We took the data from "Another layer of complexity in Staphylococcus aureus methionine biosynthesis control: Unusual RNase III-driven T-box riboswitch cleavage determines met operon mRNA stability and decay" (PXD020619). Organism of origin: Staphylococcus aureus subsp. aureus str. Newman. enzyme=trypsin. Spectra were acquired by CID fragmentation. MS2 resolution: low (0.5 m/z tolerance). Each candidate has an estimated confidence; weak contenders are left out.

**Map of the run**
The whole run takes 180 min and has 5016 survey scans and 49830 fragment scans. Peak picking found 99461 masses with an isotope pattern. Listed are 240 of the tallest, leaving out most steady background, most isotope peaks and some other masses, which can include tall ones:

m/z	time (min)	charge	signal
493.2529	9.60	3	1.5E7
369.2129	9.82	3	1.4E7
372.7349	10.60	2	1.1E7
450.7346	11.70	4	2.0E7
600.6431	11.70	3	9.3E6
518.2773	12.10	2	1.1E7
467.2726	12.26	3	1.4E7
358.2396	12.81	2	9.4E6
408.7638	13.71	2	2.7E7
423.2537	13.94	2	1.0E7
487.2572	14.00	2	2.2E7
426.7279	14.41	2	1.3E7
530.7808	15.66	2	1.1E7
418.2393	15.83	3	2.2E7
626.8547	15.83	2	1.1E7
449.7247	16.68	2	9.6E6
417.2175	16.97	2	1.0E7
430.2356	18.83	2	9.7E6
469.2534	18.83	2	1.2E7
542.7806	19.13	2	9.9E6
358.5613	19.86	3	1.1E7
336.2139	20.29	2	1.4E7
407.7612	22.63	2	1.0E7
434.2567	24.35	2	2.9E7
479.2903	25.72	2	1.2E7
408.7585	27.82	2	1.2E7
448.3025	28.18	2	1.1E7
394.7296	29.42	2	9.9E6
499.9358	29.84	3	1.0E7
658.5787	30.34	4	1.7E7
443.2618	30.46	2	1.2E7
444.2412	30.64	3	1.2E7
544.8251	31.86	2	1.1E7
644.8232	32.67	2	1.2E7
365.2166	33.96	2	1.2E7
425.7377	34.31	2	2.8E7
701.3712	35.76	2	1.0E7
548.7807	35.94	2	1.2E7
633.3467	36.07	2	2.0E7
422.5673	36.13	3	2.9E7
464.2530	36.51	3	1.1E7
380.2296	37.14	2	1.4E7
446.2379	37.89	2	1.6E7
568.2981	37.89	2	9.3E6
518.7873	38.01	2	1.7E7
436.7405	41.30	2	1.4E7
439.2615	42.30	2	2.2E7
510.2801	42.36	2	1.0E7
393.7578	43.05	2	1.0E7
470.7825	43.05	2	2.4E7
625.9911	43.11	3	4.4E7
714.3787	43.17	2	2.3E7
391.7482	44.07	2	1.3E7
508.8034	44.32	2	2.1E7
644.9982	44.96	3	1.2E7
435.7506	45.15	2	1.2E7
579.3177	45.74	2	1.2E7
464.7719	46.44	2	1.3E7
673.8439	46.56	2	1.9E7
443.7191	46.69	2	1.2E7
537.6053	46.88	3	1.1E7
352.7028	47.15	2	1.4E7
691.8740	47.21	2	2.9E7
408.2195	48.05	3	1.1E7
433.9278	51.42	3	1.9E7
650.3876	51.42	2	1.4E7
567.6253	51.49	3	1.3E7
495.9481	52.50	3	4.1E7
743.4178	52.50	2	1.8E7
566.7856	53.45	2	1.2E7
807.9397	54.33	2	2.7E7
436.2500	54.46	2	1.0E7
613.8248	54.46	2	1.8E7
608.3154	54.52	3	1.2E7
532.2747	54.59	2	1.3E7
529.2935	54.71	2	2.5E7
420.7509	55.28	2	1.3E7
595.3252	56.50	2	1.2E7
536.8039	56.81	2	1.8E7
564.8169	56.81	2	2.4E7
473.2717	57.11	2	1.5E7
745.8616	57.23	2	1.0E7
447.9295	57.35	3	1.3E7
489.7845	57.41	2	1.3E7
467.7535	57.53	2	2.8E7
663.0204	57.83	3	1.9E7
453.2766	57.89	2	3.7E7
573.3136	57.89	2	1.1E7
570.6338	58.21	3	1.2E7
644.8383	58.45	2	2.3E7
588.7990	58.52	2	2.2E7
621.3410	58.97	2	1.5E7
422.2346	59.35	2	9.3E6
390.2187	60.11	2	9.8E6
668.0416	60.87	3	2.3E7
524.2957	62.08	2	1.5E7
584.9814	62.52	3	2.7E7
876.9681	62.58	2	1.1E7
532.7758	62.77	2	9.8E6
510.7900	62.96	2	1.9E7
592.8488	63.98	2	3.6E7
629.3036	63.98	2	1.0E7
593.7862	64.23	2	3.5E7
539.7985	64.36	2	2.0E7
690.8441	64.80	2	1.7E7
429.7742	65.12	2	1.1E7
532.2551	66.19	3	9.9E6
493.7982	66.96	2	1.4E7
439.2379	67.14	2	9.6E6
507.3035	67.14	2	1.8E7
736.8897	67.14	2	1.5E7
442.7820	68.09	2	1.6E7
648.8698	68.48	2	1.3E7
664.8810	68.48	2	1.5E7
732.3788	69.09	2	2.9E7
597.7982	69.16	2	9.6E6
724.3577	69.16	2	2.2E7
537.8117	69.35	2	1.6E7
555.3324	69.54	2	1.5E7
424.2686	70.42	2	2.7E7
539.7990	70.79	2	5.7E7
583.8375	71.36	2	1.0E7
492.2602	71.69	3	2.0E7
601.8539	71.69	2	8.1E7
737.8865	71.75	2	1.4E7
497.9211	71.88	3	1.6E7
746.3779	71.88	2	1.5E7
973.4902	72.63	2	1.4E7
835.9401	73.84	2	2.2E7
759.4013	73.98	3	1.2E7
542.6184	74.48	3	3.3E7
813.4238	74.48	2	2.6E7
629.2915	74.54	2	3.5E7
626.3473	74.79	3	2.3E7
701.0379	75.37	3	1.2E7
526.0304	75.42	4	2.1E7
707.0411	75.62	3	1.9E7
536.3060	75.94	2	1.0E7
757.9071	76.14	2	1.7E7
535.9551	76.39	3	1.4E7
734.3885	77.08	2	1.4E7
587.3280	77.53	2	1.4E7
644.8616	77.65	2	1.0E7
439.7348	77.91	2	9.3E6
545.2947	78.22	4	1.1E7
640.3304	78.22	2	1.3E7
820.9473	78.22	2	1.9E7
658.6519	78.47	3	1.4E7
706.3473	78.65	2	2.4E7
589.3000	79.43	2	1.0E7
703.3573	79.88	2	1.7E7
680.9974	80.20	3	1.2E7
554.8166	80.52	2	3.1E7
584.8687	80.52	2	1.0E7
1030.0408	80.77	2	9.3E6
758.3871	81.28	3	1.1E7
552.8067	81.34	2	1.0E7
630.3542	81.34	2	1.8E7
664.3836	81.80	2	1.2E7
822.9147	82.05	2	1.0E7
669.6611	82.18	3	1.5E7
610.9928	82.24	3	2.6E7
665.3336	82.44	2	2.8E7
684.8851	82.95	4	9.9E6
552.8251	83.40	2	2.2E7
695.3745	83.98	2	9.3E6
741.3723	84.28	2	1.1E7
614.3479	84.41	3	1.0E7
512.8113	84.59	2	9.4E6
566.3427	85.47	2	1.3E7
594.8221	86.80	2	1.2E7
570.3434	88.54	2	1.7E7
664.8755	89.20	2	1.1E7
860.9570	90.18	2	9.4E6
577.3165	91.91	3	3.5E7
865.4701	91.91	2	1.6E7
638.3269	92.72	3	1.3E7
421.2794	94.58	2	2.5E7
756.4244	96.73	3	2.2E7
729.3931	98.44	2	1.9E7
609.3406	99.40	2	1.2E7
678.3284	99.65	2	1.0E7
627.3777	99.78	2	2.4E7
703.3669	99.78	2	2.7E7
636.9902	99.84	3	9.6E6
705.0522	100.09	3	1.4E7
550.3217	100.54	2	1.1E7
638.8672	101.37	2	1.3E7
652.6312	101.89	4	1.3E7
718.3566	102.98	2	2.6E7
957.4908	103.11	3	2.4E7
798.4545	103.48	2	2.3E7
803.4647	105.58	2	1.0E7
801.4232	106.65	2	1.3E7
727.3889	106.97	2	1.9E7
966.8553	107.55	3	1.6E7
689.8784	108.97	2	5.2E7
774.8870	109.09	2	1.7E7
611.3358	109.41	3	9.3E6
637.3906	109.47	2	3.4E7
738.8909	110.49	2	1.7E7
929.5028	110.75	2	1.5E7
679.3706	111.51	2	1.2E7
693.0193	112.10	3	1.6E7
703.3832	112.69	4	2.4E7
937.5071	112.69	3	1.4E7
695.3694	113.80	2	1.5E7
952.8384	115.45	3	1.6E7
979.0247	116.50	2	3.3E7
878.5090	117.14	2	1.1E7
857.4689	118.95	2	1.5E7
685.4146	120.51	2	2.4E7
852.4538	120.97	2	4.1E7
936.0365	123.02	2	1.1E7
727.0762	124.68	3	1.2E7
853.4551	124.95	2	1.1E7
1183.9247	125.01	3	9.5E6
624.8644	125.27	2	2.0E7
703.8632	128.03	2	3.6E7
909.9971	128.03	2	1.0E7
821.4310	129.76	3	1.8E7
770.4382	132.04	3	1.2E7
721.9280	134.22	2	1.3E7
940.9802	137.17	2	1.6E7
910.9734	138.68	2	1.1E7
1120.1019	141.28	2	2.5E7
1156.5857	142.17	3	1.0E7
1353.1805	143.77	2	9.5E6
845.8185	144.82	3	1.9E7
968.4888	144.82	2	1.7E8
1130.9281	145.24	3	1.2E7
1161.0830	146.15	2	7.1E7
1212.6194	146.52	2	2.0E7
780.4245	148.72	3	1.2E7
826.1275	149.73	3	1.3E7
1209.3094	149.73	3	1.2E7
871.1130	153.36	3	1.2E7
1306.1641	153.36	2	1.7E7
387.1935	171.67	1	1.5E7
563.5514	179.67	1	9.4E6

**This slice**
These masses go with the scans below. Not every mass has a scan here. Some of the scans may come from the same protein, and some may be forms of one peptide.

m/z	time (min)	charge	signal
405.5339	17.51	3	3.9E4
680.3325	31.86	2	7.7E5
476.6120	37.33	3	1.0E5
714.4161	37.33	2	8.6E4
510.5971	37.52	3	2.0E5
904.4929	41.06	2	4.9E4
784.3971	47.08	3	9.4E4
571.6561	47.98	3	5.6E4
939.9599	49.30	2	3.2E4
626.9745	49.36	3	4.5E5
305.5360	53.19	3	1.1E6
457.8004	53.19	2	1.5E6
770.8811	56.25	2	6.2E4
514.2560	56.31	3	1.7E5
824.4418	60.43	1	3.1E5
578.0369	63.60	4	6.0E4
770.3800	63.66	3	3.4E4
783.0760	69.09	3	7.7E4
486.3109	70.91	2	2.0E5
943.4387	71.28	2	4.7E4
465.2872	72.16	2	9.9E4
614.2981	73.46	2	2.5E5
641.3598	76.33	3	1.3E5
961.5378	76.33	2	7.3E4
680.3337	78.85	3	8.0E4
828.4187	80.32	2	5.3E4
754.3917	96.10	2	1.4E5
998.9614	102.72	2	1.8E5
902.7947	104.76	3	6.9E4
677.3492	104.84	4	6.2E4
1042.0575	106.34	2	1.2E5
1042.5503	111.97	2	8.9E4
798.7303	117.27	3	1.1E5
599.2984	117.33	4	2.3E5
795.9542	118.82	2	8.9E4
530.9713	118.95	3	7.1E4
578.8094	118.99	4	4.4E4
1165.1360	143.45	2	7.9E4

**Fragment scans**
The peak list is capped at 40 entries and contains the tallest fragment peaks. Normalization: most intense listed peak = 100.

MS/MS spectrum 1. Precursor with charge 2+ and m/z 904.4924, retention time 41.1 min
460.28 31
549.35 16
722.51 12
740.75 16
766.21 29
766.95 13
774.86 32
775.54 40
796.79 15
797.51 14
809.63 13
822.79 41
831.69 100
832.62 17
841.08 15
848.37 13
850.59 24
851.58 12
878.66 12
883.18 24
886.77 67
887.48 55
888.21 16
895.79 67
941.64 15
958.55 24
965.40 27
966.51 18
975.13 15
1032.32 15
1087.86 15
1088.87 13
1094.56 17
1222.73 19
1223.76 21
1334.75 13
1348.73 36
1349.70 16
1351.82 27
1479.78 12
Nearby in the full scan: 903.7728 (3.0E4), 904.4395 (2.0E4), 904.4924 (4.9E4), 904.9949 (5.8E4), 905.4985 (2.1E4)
Fragment matches: 831.69: b14++, 895.79: precursor-H2O++, 965.40: b8, 1351.82: y11, 958.55: y8, 850.59: b7, 966.51: b8 M+1, 740.75: y12++, 941.64: y8-NH3, 1087.86: y9, 1334.75: y11-NH3, 1088.87: y9 M+1, 848.37: y14++, 851.58: b7 M+1, 1479.78: y12
Assignment: INTKTYEDIKNELVK
Probability: 0.80

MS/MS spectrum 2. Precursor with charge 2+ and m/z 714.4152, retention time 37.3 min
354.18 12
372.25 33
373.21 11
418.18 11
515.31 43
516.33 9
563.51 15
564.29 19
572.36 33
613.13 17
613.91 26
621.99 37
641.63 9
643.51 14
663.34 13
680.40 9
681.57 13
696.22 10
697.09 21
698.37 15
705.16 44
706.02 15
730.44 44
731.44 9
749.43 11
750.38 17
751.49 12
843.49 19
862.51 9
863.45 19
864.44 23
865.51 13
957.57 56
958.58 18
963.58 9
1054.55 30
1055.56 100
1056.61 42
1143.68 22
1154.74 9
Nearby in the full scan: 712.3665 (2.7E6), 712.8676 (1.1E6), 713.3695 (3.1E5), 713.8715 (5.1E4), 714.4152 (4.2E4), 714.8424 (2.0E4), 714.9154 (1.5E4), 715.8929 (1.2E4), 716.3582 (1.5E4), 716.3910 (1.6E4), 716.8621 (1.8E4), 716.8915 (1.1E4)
Fragment matches: 957.57: y9, 705.16: precursor-H2O++, 730.44: y7, 515.31: y5, 1056.61: y10, 621.99: y12++, 372.25: b4, 572.36: y11++, 1143.68: y11, 843.49: y8, 958.58: y9 M+1, 698.37: b7, 563.51: y11-H2O++, 643.51: y6, 354.18: b4-H2O, 373.21: b4 M+1, 418.18: y4, 680.40: b7-H2O, 516.33: y5 M+1, 731.44: y7 M+1
Assignment: GQVSVNISKPGITK
Probability: 0.99

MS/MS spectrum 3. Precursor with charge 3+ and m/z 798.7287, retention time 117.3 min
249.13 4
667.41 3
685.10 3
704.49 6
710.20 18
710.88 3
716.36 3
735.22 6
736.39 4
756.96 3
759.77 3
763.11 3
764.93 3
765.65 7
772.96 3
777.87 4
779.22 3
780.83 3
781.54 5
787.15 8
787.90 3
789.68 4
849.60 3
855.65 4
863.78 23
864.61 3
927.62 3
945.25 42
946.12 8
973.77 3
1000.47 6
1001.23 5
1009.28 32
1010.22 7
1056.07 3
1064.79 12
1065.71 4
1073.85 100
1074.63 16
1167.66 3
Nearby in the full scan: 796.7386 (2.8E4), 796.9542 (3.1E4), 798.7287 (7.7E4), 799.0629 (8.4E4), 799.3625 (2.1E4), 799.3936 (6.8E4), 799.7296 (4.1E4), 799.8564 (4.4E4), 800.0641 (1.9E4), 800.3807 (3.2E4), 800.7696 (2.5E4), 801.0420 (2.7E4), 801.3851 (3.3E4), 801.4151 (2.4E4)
Fragment matches: 1073.85: y17++, 945.25: y15++, 1009.28: y16++, 863.78: y14++, 710.20: y17-H2O+++, 1064.79: y17-H2O++, 249.13: b2, 849.60: y7
Assignment: TFEQYQETLEYILSHHVTR
Probability: 0.90

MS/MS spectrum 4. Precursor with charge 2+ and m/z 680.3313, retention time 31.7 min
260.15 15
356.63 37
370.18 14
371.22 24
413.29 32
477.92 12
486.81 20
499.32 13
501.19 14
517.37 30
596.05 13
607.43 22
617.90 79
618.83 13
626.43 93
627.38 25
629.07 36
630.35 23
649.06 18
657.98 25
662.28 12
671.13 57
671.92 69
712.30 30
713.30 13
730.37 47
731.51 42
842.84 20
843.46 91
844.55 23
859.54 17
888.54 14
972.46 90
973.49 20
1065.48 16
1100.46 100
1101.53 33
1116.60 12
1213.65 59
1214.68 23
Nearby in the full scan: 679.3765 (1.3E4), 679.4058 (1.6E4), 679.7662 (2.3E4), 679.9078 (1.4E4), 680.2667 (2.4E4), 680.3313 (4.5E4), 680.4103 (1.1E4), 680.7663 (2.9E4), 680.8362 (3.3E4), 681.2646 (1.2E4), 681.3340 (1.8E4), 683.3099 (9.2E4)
Fragment matches: 1100.46: b9, 843.46: b7, 972.46: b8, 1213.65: b10, 671.13: precursor-H2O++, 730.37: b6, 731.51: y6, 1101.53: b9 M+1, 517.37: y4, 712.30: b6-H2O, 371.22: y3-NH3, 844.55: b7 M+1, 1214.68: b10 M+1, 630.35: y5, 973.49: b8 M+1, 859.54: y7, 260.15: y2, 501.19: b4, 499.32: y4-H2O
Assignment: M(+15.99)NE(-18.01)QQTIEQIK
Probability: 0.70

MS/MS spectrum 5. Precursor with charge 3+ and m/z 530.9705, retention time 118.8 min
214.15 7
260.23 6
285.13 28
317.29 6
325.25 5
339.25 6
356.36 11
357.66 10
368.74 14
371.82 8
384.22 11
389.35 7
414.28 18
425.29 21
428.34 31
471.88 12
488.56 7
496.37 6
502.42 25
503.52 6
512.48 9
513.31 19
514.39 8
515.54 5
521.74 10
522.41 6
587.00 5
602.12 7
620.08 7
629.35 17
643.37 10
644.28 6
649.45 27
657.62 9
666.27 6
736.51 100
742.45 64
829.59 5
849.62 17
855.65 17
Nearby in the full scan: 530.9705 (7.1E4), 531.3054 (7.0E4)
Fragment matches: 736.51: y6, 742.45: b6, 428.34: b7++, 649.45: y5, 502.42: y4, 425.29: y7++, 855.65: b7, 629.35: b5, 849.62: y7, 368.74: y6++, 471.88: b8++, 657.62: b11-H2O++, 371.82: b6++, 389.35: y3, 260.23: y2, 503.52: y4 M+1, 325.25: y5++
Assignment: LKEEEIISFLELK
Probability: 0.99

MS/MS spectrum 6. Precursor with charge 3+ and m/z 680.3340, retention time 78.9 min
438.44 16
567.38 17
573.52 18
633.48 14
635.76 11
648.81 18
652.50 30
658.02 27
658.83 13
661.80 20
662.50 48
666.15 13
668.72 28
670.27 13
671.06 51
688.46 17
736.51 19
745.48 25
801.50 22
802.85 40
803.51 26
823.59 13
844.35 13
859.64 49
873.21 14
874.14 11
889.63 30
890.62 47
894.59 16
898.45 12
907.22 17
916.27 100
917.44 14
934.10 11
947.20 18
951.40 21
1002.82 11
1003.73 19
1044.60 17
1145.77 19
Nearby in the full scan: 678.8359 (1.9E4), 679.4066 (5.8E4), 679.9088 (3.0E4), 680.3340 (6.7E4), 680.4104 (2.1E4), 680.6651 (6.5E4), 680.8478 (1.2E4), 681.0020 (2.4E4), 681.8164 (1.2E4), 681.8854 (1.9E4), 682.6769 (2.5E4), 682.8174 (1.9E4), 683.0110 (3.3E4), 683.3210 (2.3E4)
Fragment matches: 916.27: y16++, 859.64: y15++, 802.85: y14++, 652.50: y11++, 745.48: y13++, 801.50: y6, 736.51: b7 or y13-H2O++, 1145.77: y9, 947.20: b17++, 573.52: y9++ or y15+++, 1044.60: y8, 688.46: y5, 907.22: y16-H2O++, 894.59: b9, 823.59: b8
Assignment: HALLN(+0.98)GESATQDIEQHFK
Probability: 0.95

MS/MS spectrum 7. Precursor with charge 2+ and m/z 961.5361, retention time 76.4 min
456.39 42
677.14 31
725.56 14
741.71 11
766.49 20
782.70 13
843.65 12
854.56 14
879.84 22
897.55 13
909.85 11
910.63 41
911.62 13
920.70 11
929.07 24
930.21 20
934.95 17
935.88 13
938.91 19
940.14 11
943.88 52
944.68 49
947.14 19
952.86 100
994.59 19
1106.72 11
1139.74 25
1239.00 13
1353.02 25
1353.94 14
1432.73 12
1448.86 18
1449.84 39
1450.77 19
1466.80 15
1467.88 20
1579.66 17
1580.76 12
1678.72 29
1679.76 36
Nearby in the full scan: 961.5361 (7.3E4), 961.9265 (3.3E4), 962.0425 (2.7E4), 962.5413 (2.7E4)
Fragment matches: 952.86: precursor-H2O++, 456.39: y4, 910.63: y8, 1449.84: b13-NH3, 677.14: y12++, 1353.02: y12, 1139.74: y10, 766.49: b7-NH3, 1450.77: b13-NH3 M+1, 994.59: b9-H2O, 1448.86: b13-H2O, 1466.80: b13, 1353.94: y12 M+1, 897.55: b8, 1239.00: y11, 782.70: y7 or b14++, 911.62: y8 M+1, 741.71: y13++
Assignment: QQALENVNDKLNVPLVK
Probability: 0.99

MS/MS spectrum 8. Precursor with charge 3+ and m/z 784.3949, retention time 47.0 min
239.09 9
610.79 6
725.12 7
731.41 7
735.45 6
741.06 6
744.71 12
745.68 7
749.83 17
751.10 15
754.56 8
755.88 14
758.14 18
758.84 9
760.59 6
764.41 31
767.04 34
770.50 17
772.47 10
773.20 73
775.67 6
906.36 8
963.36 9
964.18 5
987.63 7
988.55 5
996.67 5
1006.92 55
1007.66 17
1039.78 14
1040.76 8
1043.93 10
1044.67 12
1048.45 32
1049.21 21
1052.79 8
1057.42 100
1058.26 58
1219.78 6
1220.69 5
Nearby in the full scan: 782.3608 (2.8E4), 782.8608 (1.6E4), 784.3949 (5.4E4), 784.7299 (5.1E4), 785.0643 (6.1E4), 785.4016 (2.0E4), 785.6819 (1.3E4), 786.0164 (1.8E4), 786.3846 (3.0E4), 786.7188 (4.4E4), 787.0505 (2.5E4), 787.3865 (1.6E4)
Fragment matches: 1057.42: y20++, 1006.92: y19++, 751.10: y21+++, 1043.93: b20-H2O++ or b20-NH3++, 239.09: b2, 963.36: y18++, 1052.79: b20++, 906.36: y17++, 1219.78: y12, 1220.69: y12 M+1
Assignment: THTSNTNTFQSPNHGPLGVLTK
Probability: 0.90

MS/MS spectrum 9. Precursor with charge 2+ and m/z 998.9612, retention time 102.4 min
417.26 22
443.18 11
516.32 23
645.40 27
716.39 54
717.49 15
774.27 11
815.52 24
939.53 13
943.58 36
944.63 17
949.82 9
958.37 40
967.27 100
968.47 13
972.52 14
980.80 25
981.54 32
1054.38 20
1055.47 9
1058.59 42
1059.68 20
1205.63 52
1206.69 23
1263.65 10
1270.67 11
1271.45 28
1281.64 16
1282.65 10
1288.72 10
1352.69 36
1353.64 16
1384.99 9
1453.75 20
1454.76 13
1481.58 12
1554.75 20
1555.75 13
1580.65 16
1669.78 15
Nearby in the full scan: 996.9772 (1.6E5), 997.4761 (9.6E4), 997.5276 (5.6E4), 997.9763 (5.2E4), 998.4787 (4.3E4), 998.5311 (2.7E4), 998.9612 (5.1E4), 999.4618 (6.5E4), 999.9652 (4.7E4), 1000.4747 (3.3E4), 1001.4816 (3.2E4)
Fragment matches: 716.39: y6, 1205.63: y10, 1058.59: y9, 943.58: y8, 1352.69: y11, 645.40: y5 or b6, 815.52: y7, 516.32: y4, 1206.69: y10 M+1, 417.26: y3, 1059.68: y9 M+1, 1054.38: b9, 1554.75: y13, 1453.75: y12, 944.63: y8 M+1, 1580.65: b14, 1281.64: b11, 1353.64: y11 M+1, 1669.78: y14, 717.49: y6 M+1, 939.53: b8, 1555.75: y13 M+1, 1454.76: y12 M+1, 1481.58: b13, 443.18: b4, 774.27: b7-H2O, 1263.65: b11-H2O, 1282.65: b11 M+1, 1055.47: b9 M+1
Assignment: PTEDTTM(+15.99)FDQVAEVIER
Probability: 0.99

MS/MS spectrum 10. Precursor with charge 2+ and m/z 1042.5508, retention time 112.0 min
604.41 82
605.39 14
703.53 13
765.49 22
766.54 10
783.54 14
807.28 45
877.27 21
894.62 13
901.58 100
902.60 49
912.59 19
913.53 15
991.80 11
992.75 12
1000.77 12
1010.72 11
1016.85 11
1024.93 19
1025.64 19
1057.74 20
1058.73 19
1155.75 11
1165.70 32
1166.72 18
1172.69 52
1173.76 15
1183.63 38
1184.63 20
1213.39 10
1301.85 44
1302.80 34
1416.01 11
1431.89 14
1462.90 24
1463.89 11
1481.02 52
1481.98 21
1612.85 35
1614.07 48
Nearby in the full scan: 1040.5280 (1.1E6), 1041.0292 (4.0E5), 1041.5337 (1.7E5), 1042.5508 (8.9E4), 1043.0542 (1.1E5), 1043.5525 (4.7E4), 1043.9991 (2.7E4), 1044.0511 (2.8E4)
Fragment matches: 901.58: y8, 604.41: y5, 1481.02: b15, 1172.69: y11, 902.60: y8 M+1, 807.28: y15++, 1301.85: y12, 1183.63: b12, 1612.85: y15, 1302.80: y12 M+1, 1165.70: b12-H2O, 1462.90: b15-H2O, 765.49: b8-H2O, 1481.98: b15 M+1, 877.27: y17-H2O++, 1184.63: b12 M+1, 1057.74: y10, 912.59: b9, 1166.72: b12-H2O M+1, 1173.76: y11 M+1, 605.39: y5 M+1, 783.54: b8, 894.62: b9-H2O, 703.53: y6, 1000.77: y9, 1155.75: y11-NH3 or a12, 1463.89: b15-H2O M+1, 766.54: b8-H2O M+1
Assignment: AIEGTPTIEN(+0.98)GVPTVPNVFK
Probability: 0.90

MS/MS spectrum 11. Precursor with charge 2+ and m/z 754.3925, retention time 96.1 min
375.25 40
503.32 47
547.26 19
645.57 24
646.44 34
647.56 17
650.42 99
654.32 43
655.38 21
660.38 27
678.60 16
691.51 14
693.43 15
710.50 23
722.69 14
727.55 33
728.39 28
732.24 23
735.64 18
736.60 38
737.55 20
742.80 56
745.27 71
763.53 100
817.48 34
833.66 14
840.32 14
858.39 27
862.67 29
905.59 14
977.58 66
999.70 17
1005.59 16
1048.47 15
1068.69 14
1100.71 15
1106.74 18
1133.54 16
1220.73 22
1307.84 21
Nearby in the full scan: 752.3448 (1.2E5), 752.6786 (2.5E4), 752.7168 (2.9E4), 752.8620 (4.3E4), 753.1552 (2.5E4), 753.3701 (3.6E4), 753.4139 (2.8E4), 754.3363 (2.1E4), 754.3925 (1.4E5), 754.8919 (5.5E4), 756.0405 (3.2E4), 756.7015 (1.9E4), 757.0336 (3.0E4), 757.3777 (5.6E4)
Fragment matches: 763.53: y6, 650.42: y5, 977.58: y8, 503.32: y4, 654.32: y11++, 375.25: y3, 646.44: b6, 862.67: y7, 858.39: b8, 645.57: y11-H2O++, 1220.73: y10 or b11, 1307.84: y11, 1106.74: y9, 647.56: b6 M+1, 1133.54: b10, 1005.59: b9
Assignment: SLSNEDVLFQSLR
Probability: 0.99

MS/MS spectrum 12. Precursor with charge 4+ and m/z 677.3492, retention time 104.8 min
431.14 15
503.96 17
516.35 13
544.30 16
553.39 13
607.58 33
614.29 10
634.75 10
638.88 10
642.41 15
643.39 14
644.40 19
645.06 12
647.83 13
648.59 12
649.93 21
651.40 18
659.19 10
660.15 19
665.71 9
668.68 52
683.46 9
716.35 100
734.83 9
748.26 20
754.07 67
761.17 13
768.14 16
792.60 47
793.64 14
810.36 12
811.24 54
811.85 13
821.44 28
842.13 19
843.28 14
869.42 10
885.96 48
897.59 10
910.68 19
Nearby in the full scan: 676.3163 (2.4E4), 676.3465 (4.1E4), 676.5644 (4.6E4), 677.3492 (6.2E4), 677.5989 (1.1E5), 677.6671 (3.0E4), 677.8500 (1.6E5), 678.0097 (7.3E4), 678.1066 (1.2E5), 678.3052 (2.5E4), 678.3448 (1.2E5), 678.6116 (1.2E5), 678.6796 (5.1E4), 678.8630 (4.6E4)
Fragment matches: 716.35: y18+++, 754.07: y19+++, 811.24: y21+++, 792.60: y13++, 607.58: y15+++, 748.26: y6, 910.68: y15++, 842.13: y14++, 431.14: b4-NH3, 642.41: b6-H2O, 869.42: b8-H2O, 734.83: y12++
Assignment: QFGDIVVQHVDQLTLQHAC(+57.02)EQLK
Probability: 0.99

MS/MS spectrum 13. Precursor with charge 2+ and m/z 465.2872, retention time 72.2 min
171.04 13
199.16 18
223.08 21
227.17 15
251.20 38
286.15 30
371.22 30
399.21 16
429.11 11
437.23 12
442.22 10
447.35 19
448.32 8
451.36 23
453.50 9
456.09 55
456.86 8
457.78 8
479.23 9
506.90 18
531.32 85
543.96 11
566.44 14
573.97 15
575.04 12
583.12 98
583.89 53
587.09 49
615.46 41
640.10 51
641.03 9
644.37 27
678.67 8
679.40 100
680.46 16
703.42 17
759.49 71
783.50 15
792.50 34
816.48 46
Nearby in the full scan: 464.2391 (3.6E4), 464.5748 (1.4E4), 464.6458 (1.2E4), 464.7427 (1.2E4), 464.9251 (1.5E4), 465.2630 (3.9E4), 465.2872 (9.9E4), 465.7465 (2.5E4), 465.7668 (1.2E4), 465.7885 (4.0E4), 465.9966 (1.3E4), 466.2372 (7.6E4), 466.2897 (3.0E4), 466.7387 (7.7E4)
Fragment matches: 531.32: y5, 759.49: y7, 456.09: precursor-H2O++, 816.48: y8, 286.15: b3, 644.37: y6, 399.21: b4, 783.50: b8, 171.04: b2, 442.22: a5 or y4-H2O
Assignment: LGDIATLVK
Probability: 0.99

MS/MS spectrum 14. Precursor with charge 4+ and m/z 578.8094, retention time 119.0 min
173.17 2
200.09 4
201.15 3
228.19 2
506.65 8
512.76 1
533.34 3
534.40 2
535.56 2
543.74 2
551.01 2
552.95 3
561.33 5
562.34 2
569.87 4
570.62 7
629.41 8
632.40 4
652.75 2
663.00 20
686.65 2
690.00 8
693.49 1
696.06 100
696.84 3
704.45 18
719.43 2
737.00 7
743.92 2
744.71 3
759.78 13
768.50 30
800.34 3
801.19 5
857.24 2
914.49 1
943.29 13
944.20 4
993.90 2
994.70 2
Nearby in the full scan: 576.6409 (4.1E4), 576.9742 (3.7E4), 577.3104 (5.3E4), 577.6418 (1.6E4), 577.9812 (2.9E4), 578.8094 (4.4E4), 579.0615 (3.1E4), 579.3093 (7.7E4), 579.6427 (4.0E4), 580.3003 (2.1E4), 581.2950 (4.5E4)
Fragment matches: 696.06: y18+++, 663.00: y17+++, 943.29: y16++, 690.00: y18-H2O+++, 561.33: y9++, 200.09: a2, 800.34: y13++, 228.19: b2, 857.24: y14++
Assignment: NIVTGDILDLHEVFEDNKIK
Probability: 0.99

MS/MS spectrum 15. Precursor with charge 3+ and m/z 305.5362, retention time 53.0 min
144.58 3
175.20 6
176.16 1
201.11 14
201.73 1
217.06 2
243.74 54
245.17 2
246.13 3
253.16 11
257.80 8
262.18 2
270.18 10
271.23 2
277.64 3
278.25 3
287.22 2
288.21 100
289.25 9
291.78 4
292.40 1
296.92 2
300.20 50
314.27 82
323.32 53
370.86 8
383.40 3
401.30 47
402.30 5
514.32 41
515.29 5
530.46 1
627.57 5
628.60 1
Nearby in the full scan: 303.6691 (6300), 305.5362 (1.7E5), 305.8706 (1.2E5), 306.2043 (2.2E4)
Fragment matches: 288.21: y2, 314.27: b5++, 323.32: y5++, 401.30: y3, 514.32: b4, 201.11: y3++, 253.16: b2-NH3, 270.18: b2, 257.80: b4++, 370.86: b6++, 175.20: y1, 515.29: b4 M+1, 402.30: y3 M+1, 144.58: y2++
Assignment: LRPFLLR
Probability: 0.99

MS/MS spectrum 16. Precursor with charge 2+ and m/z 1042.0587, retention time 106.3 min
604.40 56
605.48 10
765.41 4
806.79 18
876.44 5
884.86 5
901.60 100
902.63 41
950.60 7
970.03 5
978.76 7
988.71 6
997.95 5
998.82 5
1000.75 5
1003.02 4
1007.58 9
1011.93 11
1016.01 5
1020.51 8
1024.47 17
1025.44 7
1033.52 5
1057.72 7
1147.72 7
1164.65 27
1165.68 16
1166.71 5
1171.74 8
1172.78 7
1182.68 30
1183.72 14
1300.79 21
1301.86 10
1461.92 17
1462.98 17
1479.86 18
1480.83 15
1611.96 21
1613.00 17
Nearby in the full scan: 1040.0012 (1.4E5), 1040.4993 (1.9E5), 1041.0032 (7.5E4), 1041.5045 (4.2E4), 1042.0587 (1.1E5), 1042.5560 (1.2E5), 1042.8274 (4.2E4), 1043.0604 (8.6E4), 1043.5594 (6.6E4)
Relative to scan 10, the neutral mass is about 0.98 Da lighter. Recurring here: that scan's y5, y8, y9, y10 and y15++.
Fragment matches: 901.60: y8, 604.40: y5, 902.63: y8 M+1, 1182.68: b12, 1164.65: b12-H2O, 1611.96: y15, 1300.79: y12, 1479.86: b15, 806.79: y15++, 1613.00: y15 M+1, 1461.92: b15-H2O, 1480.83: b15 M+1, 1183.72: b12 M+1, 1301.86: y12 M+1, 605.48: y5 M+1, 1171.74: y11, 1172.78: y11 M+1, 1057.72: y10, 1000.75: y9, 765.41: b8-H2O
Assignment: AIEGTPTIENGVPTVPNVFK
Probability: 0.90

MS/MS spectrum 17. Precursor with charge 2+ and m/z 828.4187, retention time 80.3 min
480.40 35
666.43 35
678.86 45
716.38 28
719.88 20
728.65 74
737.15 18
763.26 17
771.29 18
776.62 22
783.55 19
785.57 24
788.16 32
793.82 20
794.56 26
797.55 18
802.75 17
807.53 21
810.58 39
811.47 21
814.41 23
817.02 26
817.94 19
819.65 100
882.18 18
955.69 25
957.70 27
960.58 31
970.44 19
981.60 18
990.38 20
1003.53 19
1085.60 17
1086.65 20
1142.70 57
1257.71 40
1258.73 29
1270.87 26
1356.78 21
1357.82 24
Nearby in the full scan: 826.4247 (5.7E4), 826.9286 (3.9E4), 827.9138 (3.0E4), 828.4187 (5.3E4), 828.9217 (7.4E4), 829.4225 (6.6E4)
Fragment matches: 819.65: precursor-H2O++, 728.65: y13++, 1142.70: y10, 678.86: y12++, 1257.71: y11, 480.40: y4, 666.43: y6, 1258.73: y11 M+1, 957.70: y8, 794.56: y7, 1356.78: y12, 1085.60: y9
Assignment: SIVVDGQYQSVDAFK
Probability: 0.99

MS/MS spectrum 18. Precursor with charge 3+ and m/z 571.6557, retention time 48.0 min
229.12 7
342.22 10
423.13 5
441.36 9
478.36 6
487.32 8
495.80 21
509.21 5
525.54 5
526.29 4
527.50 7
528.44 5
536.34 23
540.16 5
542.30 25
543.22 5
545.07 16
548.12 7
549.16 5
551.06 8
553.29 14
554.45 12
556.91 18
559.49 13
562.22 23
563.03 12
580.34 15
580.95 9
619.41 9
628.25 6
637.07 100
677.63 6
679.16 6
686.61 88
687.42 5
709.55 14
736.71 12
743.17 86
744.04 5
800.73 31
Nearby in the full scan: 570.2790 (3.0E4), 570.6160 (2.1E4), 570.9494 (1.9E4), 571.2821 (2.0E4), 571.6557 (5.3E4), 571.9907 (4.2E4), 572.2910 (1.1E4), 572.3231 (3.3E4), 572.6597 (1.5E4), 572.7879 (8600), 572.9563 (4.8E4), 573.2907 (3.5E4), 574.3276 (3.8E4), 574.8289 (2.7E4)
Fragment matches: 637.07: y11++, 686.61: y12++, 743.17: y13++, 800.73: y14++, 495.80: y13+++, 545.07: y9++, 580.34: y10++, 342.22: b3, 441.36: b4, 487.32: y8++, 229.12: b2, 478.36: y8-H2O++
Assignment: LDIVIADEKEQGVRK
Probability: 0.99

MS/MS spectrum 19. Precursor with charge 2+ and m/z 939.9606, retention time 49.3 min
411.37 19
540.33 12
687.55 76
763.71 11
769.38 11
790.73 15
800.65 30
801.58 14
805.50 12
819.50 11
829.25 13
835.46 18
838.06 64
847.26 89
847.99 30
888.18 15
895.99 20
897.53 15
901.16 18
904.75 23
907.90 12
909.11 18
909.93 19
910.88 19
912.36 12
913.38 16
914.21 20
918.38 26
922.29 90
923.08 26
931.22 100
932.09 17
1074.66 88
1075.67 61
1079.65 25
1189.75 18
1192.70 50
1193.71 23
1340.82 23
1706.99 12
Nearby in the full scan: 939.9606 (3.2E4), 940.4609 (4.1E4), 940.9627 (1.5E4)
Fragment matches: 931.22: precursor-H2O++, 847.26: y14++, 1074.66: y8, 687.55: y5, 838.06: y14-H2O++, 1075.67: y8 M+1, 1192.70: b11, 800.65: y6, 1079.65: b10, 1193.71: b11 M+1, 904.75: y15++, 411.37: y3, 1189.75: y9, 790.73: y13++, 801.58: y6 M+1, 540.33: y4, 805.50: b8
Assignment: ADLTSTTDHHIFEVHR
Probability: 0.99

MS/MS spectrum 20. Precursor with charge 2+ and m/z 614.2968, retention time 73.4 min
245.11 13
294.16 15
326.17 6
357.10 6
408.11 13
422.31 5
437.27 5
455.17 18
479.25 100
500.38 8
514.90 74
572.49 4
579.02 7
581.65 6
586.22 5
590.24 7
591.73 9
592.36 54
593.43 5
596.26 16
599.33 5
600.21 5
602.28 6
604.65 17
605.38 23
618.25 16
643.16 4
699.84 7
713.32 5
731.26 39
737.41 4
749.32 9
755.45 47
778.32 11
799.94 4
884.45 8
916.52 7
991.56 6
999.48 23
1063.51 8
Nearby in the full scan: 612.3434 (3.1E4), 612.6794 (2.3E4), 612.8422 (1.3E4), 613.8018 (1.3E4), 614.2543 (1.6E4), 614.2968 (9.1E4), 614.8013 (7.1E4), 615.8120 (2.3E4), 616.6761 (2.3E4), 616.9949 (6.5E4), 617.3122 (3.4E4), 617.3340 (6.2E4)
Fragment matches: 479.25: y4, 592.36: y5, 755.45: y6, 731.26: b6-H2O, 999.48: y8, 605.38: precursor-H2O++, 455.17: b4-H2O, 618.25: b5-H2O, 294.16: y2, 778.32: a7, 749.32: b6, 500.38: y8++, 1063.51: b9-H2O, 884.45: y7, 916.52: b8-H2O, 326.17: b3-H2O, 593.43: y5 M+1, 422.31: y3, 737.41: y6-H2O
Assignment: EVDEYIGQFK
Probability: 0.99

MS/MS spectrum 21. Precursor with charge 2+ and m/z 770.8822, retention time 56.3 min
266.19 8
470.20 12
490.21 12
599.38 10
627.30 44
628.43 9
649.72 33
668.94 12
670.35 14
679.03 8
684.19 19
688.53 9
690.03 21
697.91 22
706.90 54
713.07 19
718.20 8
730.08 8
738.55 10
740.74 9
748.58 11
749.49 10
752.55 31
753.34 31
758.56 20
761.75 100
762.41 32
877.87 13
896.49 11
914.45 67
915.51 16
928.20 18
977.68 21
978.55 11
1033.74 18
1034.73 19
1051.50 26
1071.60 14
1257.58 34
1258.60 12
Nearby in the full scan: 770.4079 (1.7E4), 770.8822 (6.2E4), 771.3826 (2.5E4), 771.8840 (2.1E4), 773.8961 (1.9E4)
Fragment matches: 761.75: precursor-H2O++, 914.45: y8, 627.30: b6, 1257.58: b12, 1051.50: y9, 915.51: y8 M+1, 1071.60: b10, 670.35: y6, 470.20: y4, 1258.60: b12 M+1, 668.94: y12++, 490.21: b5, 896.49: y8-H2O, 599.38: a6, 628.43: b6 M+1, 688.53: y13-H2O++, 266.19: y2-H2O
Assignment: FGGLDHPFTVGEHK
Probability: 0.99

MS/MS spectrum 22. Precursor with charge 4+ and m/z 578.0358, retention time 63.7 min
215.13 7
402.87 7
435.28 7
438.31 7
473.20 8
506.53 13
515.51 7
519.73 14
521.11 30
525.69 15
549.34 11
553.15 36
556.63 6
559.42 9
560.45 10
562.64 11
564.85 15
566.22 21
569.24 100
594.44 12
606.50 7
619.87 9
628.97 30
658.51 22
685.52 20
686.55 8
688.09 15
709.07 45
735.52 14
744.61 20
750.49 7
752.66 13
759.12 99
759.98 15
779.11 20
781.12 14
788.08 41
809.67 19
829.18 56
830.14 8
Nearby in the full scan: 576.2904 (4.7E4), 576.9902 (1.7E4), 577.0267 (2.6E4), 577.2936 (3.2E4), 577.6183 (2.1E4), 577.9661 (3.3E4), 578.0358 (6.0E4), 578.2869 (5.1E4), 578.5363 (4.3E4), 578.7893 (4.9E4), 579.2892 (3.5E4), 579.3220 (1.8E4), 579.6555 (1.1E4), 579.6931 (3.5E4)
Fragment matches: 709.07: y11++, 788.08: y13++, 658.51: y10++, 744.61: y12++, 779.11: y13-H2O++, 525.69: y13+++, 735.52: b7 or y12-H2O++, 594.44: y9++, 549.34: b5, 473.20: y11+++, 435.28: b4, 606.50: b6
Assignment: HALLNGESATQDIEQHFKDR
Probability: 0.99

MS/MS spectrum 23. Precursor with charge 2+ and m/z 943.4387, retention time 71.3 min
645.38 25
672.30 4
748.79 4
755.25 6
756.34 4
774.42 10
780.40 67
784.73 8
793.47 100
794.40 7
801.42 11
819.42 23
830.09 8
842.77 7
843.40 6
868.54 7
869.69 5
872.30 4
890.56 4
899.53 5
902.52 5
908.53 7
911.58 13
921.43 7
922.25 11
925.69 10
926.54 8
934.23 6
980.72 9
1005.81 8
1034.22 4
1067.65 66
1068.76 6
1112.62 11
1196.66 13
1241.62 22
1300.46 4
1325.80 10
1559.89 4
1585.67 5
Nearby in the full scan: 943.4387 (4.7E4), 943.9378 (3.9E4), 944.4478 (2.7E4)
Fragment matches: 1067.65: y10, 645.38: y6, 819.42: b8, 1241.62: b12, 1196.66: y11, 1112.62: b11, 801.42: b8-H2O, 1325.80: y12, 774.42: y7, 1068.76: y10 M+1, 672.30: b7-H2O
Assignment: M(+15.99)AGDGLEEPPVEPGMNVK
Probability: 0.90

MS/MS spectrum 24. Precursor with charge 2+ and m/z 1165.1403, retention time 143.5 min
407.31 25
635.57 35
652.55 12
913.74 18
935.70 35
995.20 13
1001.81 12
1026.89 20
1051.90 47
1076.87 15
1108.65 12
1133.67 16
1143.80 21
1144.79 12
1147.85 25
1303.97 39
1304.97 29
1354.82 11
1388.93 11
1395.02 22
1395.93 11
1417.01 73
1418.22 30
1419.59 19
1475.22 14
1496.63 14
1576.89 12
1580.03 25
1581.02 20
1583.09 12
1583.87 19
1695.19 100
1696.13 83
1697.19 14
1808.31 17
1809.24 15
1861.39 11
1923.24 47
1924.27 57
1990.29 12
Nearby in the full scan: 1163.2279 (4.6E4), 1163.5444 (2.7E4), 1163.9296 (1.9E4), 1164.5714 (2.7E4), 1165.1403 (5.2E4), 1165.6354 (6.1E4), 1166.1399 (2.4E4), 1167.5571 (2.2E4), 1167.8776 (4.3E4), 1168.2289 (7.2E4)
Fragment matches: 1695.19: b15, 1696.13: b15 M+1, 1417.01: b13, 1924.27: b17 M+1, 1051.90: y18++, 1923.24: b17, 1303.97: b12, 635.57: y5, 935.70: b8, 1304.97: b12 M+1, 1580.03: b14, 407.31: y3, 1395.02: y12, 1026.89: y8, 1581.02: b14 M+1, 913.74: y7, 1808.31: b16, 1809.24: b16 M+1, 995.20: y17++, 652.55: b12++, 1861.39: y15, 1395.93: y12 M+1
Assignment: NLIGAFYRPTAVIYDLDFLK
Probability: 0.90

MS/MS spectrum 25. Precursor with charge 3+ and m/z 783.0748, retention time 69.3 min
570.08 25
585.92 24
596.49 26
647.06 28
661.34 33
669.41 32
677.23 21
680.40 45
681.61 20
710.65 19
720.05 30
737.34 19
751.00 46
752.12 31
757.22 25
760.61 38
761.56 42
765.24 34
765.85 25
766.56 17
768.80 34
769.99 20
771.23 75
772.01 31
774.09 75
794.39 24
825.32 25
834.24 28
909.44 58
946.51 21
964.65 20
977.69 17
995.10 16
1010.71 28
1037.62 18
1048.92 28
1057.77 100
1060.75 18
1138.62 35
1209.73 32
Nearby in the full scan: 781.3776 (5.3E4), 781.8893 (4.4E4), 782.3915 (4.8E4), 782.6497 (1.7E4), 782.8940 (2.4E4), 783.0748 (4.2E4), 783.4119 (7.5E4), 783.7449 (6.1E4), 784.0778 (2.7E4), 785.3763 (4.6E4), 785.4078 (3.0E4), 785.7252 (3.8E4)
Fragment matches: 1057.77: b20++, 909.44: y8, 680.40: y6, 1138.62: y10, 669.41: y12++, 1209.73: b12 or y11, 720.05: b14++, 647.06: b13-H2O++, 1010.71: b10, 596.49: b12-H2O++ or y11-H2O++, 570.08: b11++ or y10++, 794.39: y7, 964.65: b18++, 1037.62: y9
Assignment: KPAILLSSSIQATQDNPYGESK
Probability: 0.90

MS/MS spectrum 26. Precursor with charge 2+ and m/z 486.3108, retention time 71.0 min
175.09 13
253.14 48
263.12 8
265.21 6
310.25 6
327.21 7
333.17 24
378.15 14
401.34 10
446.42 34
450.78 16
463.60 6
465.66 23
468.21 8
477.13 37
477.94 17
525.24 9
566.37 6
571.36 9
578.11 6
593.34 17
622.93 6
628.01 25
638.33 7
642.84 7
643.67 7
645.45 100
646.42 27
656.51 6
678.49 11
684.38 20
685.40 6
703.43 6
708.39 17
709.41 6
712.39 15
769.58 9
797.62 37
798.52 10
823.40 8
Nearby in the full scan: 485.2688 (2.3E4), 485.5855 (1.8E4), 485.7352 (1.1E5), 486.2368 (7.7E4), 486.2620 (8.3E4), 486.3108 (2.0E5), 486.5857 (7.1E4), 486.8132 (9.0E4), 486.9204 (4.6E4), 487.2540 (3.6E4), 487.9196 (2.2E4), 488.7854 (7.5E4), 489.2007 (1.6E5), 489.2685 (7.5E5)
Fragment matches: 645.45: y5, 797.62: b6, 477.13: precursor-H2O++, 646.42: y5 M+1, 684.38: b5, 175.09: y1, 401.34: y3, 798.52: b6 M+1, 571.36: b4, 769.58: a6, 327.21: b2, 310.25: b2-NH3, 656.51: a5, 685.40: b5 M+1
Assignment: (+57.02)-LRPFLLR
Probability: 0.40

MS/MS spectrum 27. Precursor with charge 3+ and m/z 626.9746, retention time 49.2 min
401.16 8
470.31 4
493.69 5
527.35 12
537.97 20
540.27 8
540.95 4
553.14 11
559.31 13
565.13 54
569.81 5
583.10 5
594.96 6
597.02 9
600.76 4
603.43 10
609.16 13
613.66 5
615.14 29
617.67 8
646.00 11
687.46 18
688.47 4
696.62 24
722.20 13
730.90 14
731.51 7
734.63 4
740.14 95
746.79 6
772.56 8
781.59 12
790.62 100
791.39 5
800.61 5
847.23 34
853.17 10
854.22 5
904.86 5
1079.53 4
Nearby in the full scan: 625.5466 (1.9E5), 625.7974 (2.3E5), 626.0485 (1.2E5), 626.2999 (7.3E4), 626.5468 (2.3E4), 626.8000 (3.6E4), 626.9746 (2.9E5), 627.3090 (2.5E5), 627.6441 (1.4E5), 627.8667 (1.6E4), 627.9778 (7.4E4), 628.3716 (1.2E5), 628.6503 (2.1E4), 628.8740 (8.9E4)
The same neutral mass as scan 19, in a different charge state and at about the same time. The peaks in common include that scan's b10, y5, y6, y13++ and y14++.
Fragment matches: 790.62: y13++, 740.14: y12++, 565.13: y14+++, 847.23: y14++, 696.62: y11++, 537.97: y8++, 687.46: y5, 730.90: y12-H2O++, 781.59: y13-H2O++, 527.35: y13+++, 646.00: y10++, 603.43: y15+++, 853.17: b15++, 597.02: b11++, 540.27: y4 or b10++, 401.16: b4, 800.61: y6, 493.69: y12+++, 1079.53: b10, 470.31: b5-H2O, 688.47: y5 M+1
Assignment: ADLTSTTDHHIFEVHR
Probability: 0.99

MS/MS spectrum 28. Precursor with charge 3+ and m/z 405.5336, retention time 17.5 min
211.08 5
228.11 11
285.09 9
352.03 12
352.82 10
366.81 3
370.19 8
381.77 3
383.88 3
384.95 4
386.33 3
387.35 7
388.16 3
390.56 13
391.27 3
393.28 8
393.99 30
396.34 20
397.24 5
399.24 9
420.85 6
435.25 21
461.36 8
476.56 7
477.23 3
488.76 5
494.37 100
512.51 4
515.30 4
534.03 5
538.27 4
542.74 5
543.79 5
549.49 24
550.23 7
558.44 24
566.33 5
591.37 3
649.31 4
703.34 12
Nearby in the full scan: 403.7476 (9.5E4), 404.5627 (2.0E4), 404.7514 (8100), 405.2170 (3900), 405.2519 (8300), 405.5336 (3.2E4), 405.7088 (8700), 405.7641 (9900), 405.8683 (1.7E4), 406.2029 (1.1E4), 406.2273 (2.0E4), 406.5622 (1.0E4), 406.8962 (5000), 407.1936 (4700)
Fragment matches: 494.37: y7++, 558.44: y8++, 435.25: y3, 390.56: b6++, 352.03: y5++, 703.34: y5, 228.11: b2, 420.85: y6++, 566.33: y4, 649.31: b5
Assignment: VQFHHMPYR
Probability: 0.99

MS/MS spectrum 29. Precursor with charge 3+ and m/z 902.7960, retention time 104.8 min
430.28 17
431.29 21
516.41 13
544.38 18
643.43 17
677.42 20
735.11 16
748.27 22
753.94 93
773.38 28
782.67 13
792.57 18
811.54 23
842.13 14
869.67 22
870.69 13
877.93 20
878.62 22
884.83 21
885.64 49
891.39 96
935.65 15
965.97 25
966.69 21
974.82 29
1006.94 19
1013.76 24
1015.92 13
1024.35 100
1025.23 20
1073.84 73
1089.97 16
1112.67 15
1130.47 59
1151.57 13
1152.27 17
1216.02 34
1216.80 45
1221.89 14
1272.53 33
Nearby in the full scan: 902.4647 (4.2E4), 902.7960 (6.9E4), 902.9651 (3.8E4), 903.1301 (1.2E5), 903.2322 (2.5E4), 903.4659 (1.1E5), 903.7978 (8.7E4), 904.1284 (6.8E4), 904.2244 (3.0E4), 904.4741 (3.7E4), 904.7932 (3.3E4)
Same neutral mass as scan 12, in a different charge state and at about the same time. Shared peaks include scan 12's y6, y12++, y13++, y14++, y19+++ and y21+++.
Fragment matches: 1024.35: y17++, 753.94: y19+++, 1073.84: y18++, 1130.47: y19++, 885.64: y7, 1216.02: y21++, 974.82: y16++, 1013.76: y8, 811.54: y21+++, 869.67: b8-H2O, 748.27: y6, 431.29: b4-NH3, 677.42: y5, 792.57: y13++, 544.38: b5-NH3, 643.43: b6-NH3, 430.28: b4-H2O, 735.11: y12++, 842.13: y14++, 1015.92: b18++, 870.69: b8-H2O M+1
Assignment: QFGDIVVQHVDQLTLQHAC(+57.02)EQLK
Probability: 0.99

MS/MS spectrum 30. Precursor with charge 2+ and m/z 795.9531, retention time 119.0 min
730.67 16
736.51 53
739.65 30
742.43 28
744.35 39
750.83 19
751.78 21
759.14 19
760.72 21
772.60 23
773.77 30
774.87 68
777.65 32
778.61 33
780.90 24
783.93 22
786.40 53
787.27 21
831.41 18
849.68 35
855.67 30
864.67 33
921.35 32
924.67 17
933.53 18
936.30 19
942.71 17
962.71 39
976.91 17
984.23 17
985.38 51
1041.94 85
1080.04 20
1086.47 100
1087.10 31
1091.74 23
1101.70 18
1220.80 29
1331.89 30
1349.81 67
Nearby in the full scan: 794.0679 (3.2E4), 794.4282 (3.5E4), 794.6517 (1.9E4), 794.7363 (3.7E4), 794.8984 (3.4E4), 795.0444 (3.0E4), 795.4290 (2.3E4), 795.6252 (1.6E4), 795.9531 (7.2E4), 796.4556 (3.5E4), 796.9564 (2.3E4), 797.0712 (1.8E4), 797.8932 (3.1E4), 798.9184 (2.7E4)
Same neutral mass as scan 5, in a different charge state and at about the same time. Recurring here: scan 5's b6, b7, y6 and y7.
Fragment matches: 1349.81: y11, 736.51: y6, 962.71: y8, 849.68: y7, 855.67: b7, 739.65: y12++, 1331.89: b11, 1220.80: y10, 742.43: b6, 1091.74: y9, 924.67: b8-H2O, 942.71: b8, 730.67: y12-H2O++
Assignment: LKEEEIISFLELK
Probability: 0.99

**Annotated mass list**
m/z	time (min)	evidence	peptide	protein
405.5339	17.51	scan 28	VQFHHMPYR	ansA
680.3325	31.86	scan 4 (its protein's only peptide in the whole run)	M(+15.99)NE(-18.01)QQTIEQIK (uncertain)	Uncharacterized protein (A0A0H3KDM7), if the peptide is right (rests on one peptide)
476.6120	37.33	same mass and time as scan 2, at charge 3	GQVSVNISKPGITK	capF
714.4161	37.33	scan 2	GQVSVNISKPGITK	capF
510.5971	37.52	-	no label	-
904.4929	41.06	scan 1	INTKTYEDIKNELVK (uncertain)	-
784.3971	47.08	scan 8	THTSNTNTFQSPNHGPLGVLTK	ansA
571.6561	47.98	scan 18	LDIVIADEKEQGVRK	aroB
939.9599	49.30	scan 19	ADLTSTTDHHIFEVHR	capF
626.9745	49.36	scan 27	ADLTSTTDHHIFEVHR	capF
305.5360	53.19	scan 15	LRPFLLR	Uncharacterized protein (A0A0H3K7R0)
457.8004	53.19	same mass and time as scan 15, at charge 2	LRPFLLR	Uncharacterized protein (A0A0H3K7R0)
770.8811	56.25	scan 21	FGGLDHPFTVGEHK	Aldose 1-epimerase (A0A0H3KIG5)
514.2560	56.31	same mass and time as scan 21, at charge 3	FGGLDHPFTVGEHK	Aldose 1-epimerase (A0A0H3KIG5)
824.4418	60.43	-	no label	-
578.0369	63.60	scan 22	HALLNGESATQDIEQHFKDR	aroB
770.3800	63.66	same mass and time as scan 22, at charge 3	HALLNGESATQDIEQHFKDR	aroB
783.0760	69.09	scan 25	KPAILLSSSIQATQDNPYGESK	capF
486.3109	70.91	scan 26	(+57.02)-LRPFLLR (only a guess)	Uncharacterized protein (A0A0H3K7R0), if the peptide is right
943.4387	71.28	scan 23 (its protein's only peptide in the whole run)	M(+15.99)AGDGLEEPPVEPGMNVK	SAV1262 (rests on one peptide)
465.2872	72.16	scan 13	LGDIATLVK	Acriflavin resistance protein (A0A0H3K9Y3)
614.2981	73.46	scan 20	EVDEYIGQFK	MazG nucleotide pyrophosphohydrolase (A0A0H3KGI2)
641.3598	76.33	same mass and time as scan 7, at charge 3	QQALENVNDKLNVPLVK	ansA
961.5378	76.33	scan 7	QQALENVNDKLNVPLVK	ansA
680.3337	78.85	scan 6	HALLN(+0.98)GESATQDIEQHFK	aroB
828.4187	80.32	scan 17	SIVVDGQYQSVDAFK	Acriflavin resistance protein (A0A0H3K9Y3)
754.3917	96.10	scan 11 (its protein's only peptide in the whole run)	SLSNEDVLFQSLR	Site-specific recombinase (A0A0H3K6K3) (rests on one peptide)
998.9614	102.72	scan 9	PTEDTTM(+15.99)FDQVAEVIER	Uncharacterized protein (A0A0H3K7R0)
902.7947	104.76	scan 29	QFGDIVVQHVDQLTLQHAC(+57.02)EQLK	aroB
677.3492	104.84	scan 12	QFGDIVVQHVDQLTLQHAC(+57.02)EQLK	aroB
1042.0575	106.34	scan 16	AIEGTPTIENGVPTVPNVFK	capF
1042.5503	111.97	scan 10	AIEGTPTIEN(+0.98)GVPTVPNVFK	capF
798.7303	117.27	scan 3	TFEQYQETLEYILSHHVTR	aroB
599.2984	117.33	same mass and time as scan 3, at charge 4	TFEQYQETLEYILSHHVTR	aroB
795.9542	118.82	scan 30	LKEEEIISFLELK	Uncharacterized protein (A0A0H3KAA8)
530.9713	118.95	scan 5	LKEEEIISFLELK	Uncharacterized protein (A0A0H3KAA8)
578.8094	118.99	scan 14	NIVTGDILDLHEVFEDNKIK	Aldose 1-epimerase (A0A0H3KIG5)
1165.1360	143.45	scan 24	NLIGAFYRPTAVIYDLDFLK	aroB

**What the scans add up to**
- Scans 2, 10, 16, 19, 25 and 27: 4 peptides of Capsular polysaccharide synthesis enzyme CapF (capF, A0A0H3KDF0). These scans cover residues 18-33, 86-107, 183-202 and 272-285 of its 369 residues.
- Scans 3, 6, 12, 18, 22, 24 and 29: 6 peptides of 3-dehydroquinate synthase (aroB, A6QH16). These scans cover residues 72-90, 146-165, 182-201, 222-236 and 328-350 of its 354 residues.
- Scans 7, 8 and 28: 3 peptides of asparaginase (ansA, A0A0H3KCT5). These scans cover residues 161-182 and 185-210 of its 322 residues.
- Scans 9 and 15: 2 peptides of Uncharacterized protein (NWMN_0807, A0A0H3K7R0). These scans cover residues 2-25 of its 80 residues. Scan 26 may belong here too.
- Scans 13 and 17: 2 peptides of Acriflavin resistance protein (NWMN_2162, A0A0H3K9Y3). These scans cover residues 227-241 and 817-825 of its 1055 residues.
- Scans 14 and 21: 2 peptides of Aldose 1-epimerase (NWMN_2239, A0A0H3KIG5). These scans cover residues 202-221 and 240-253 of its 339 residues.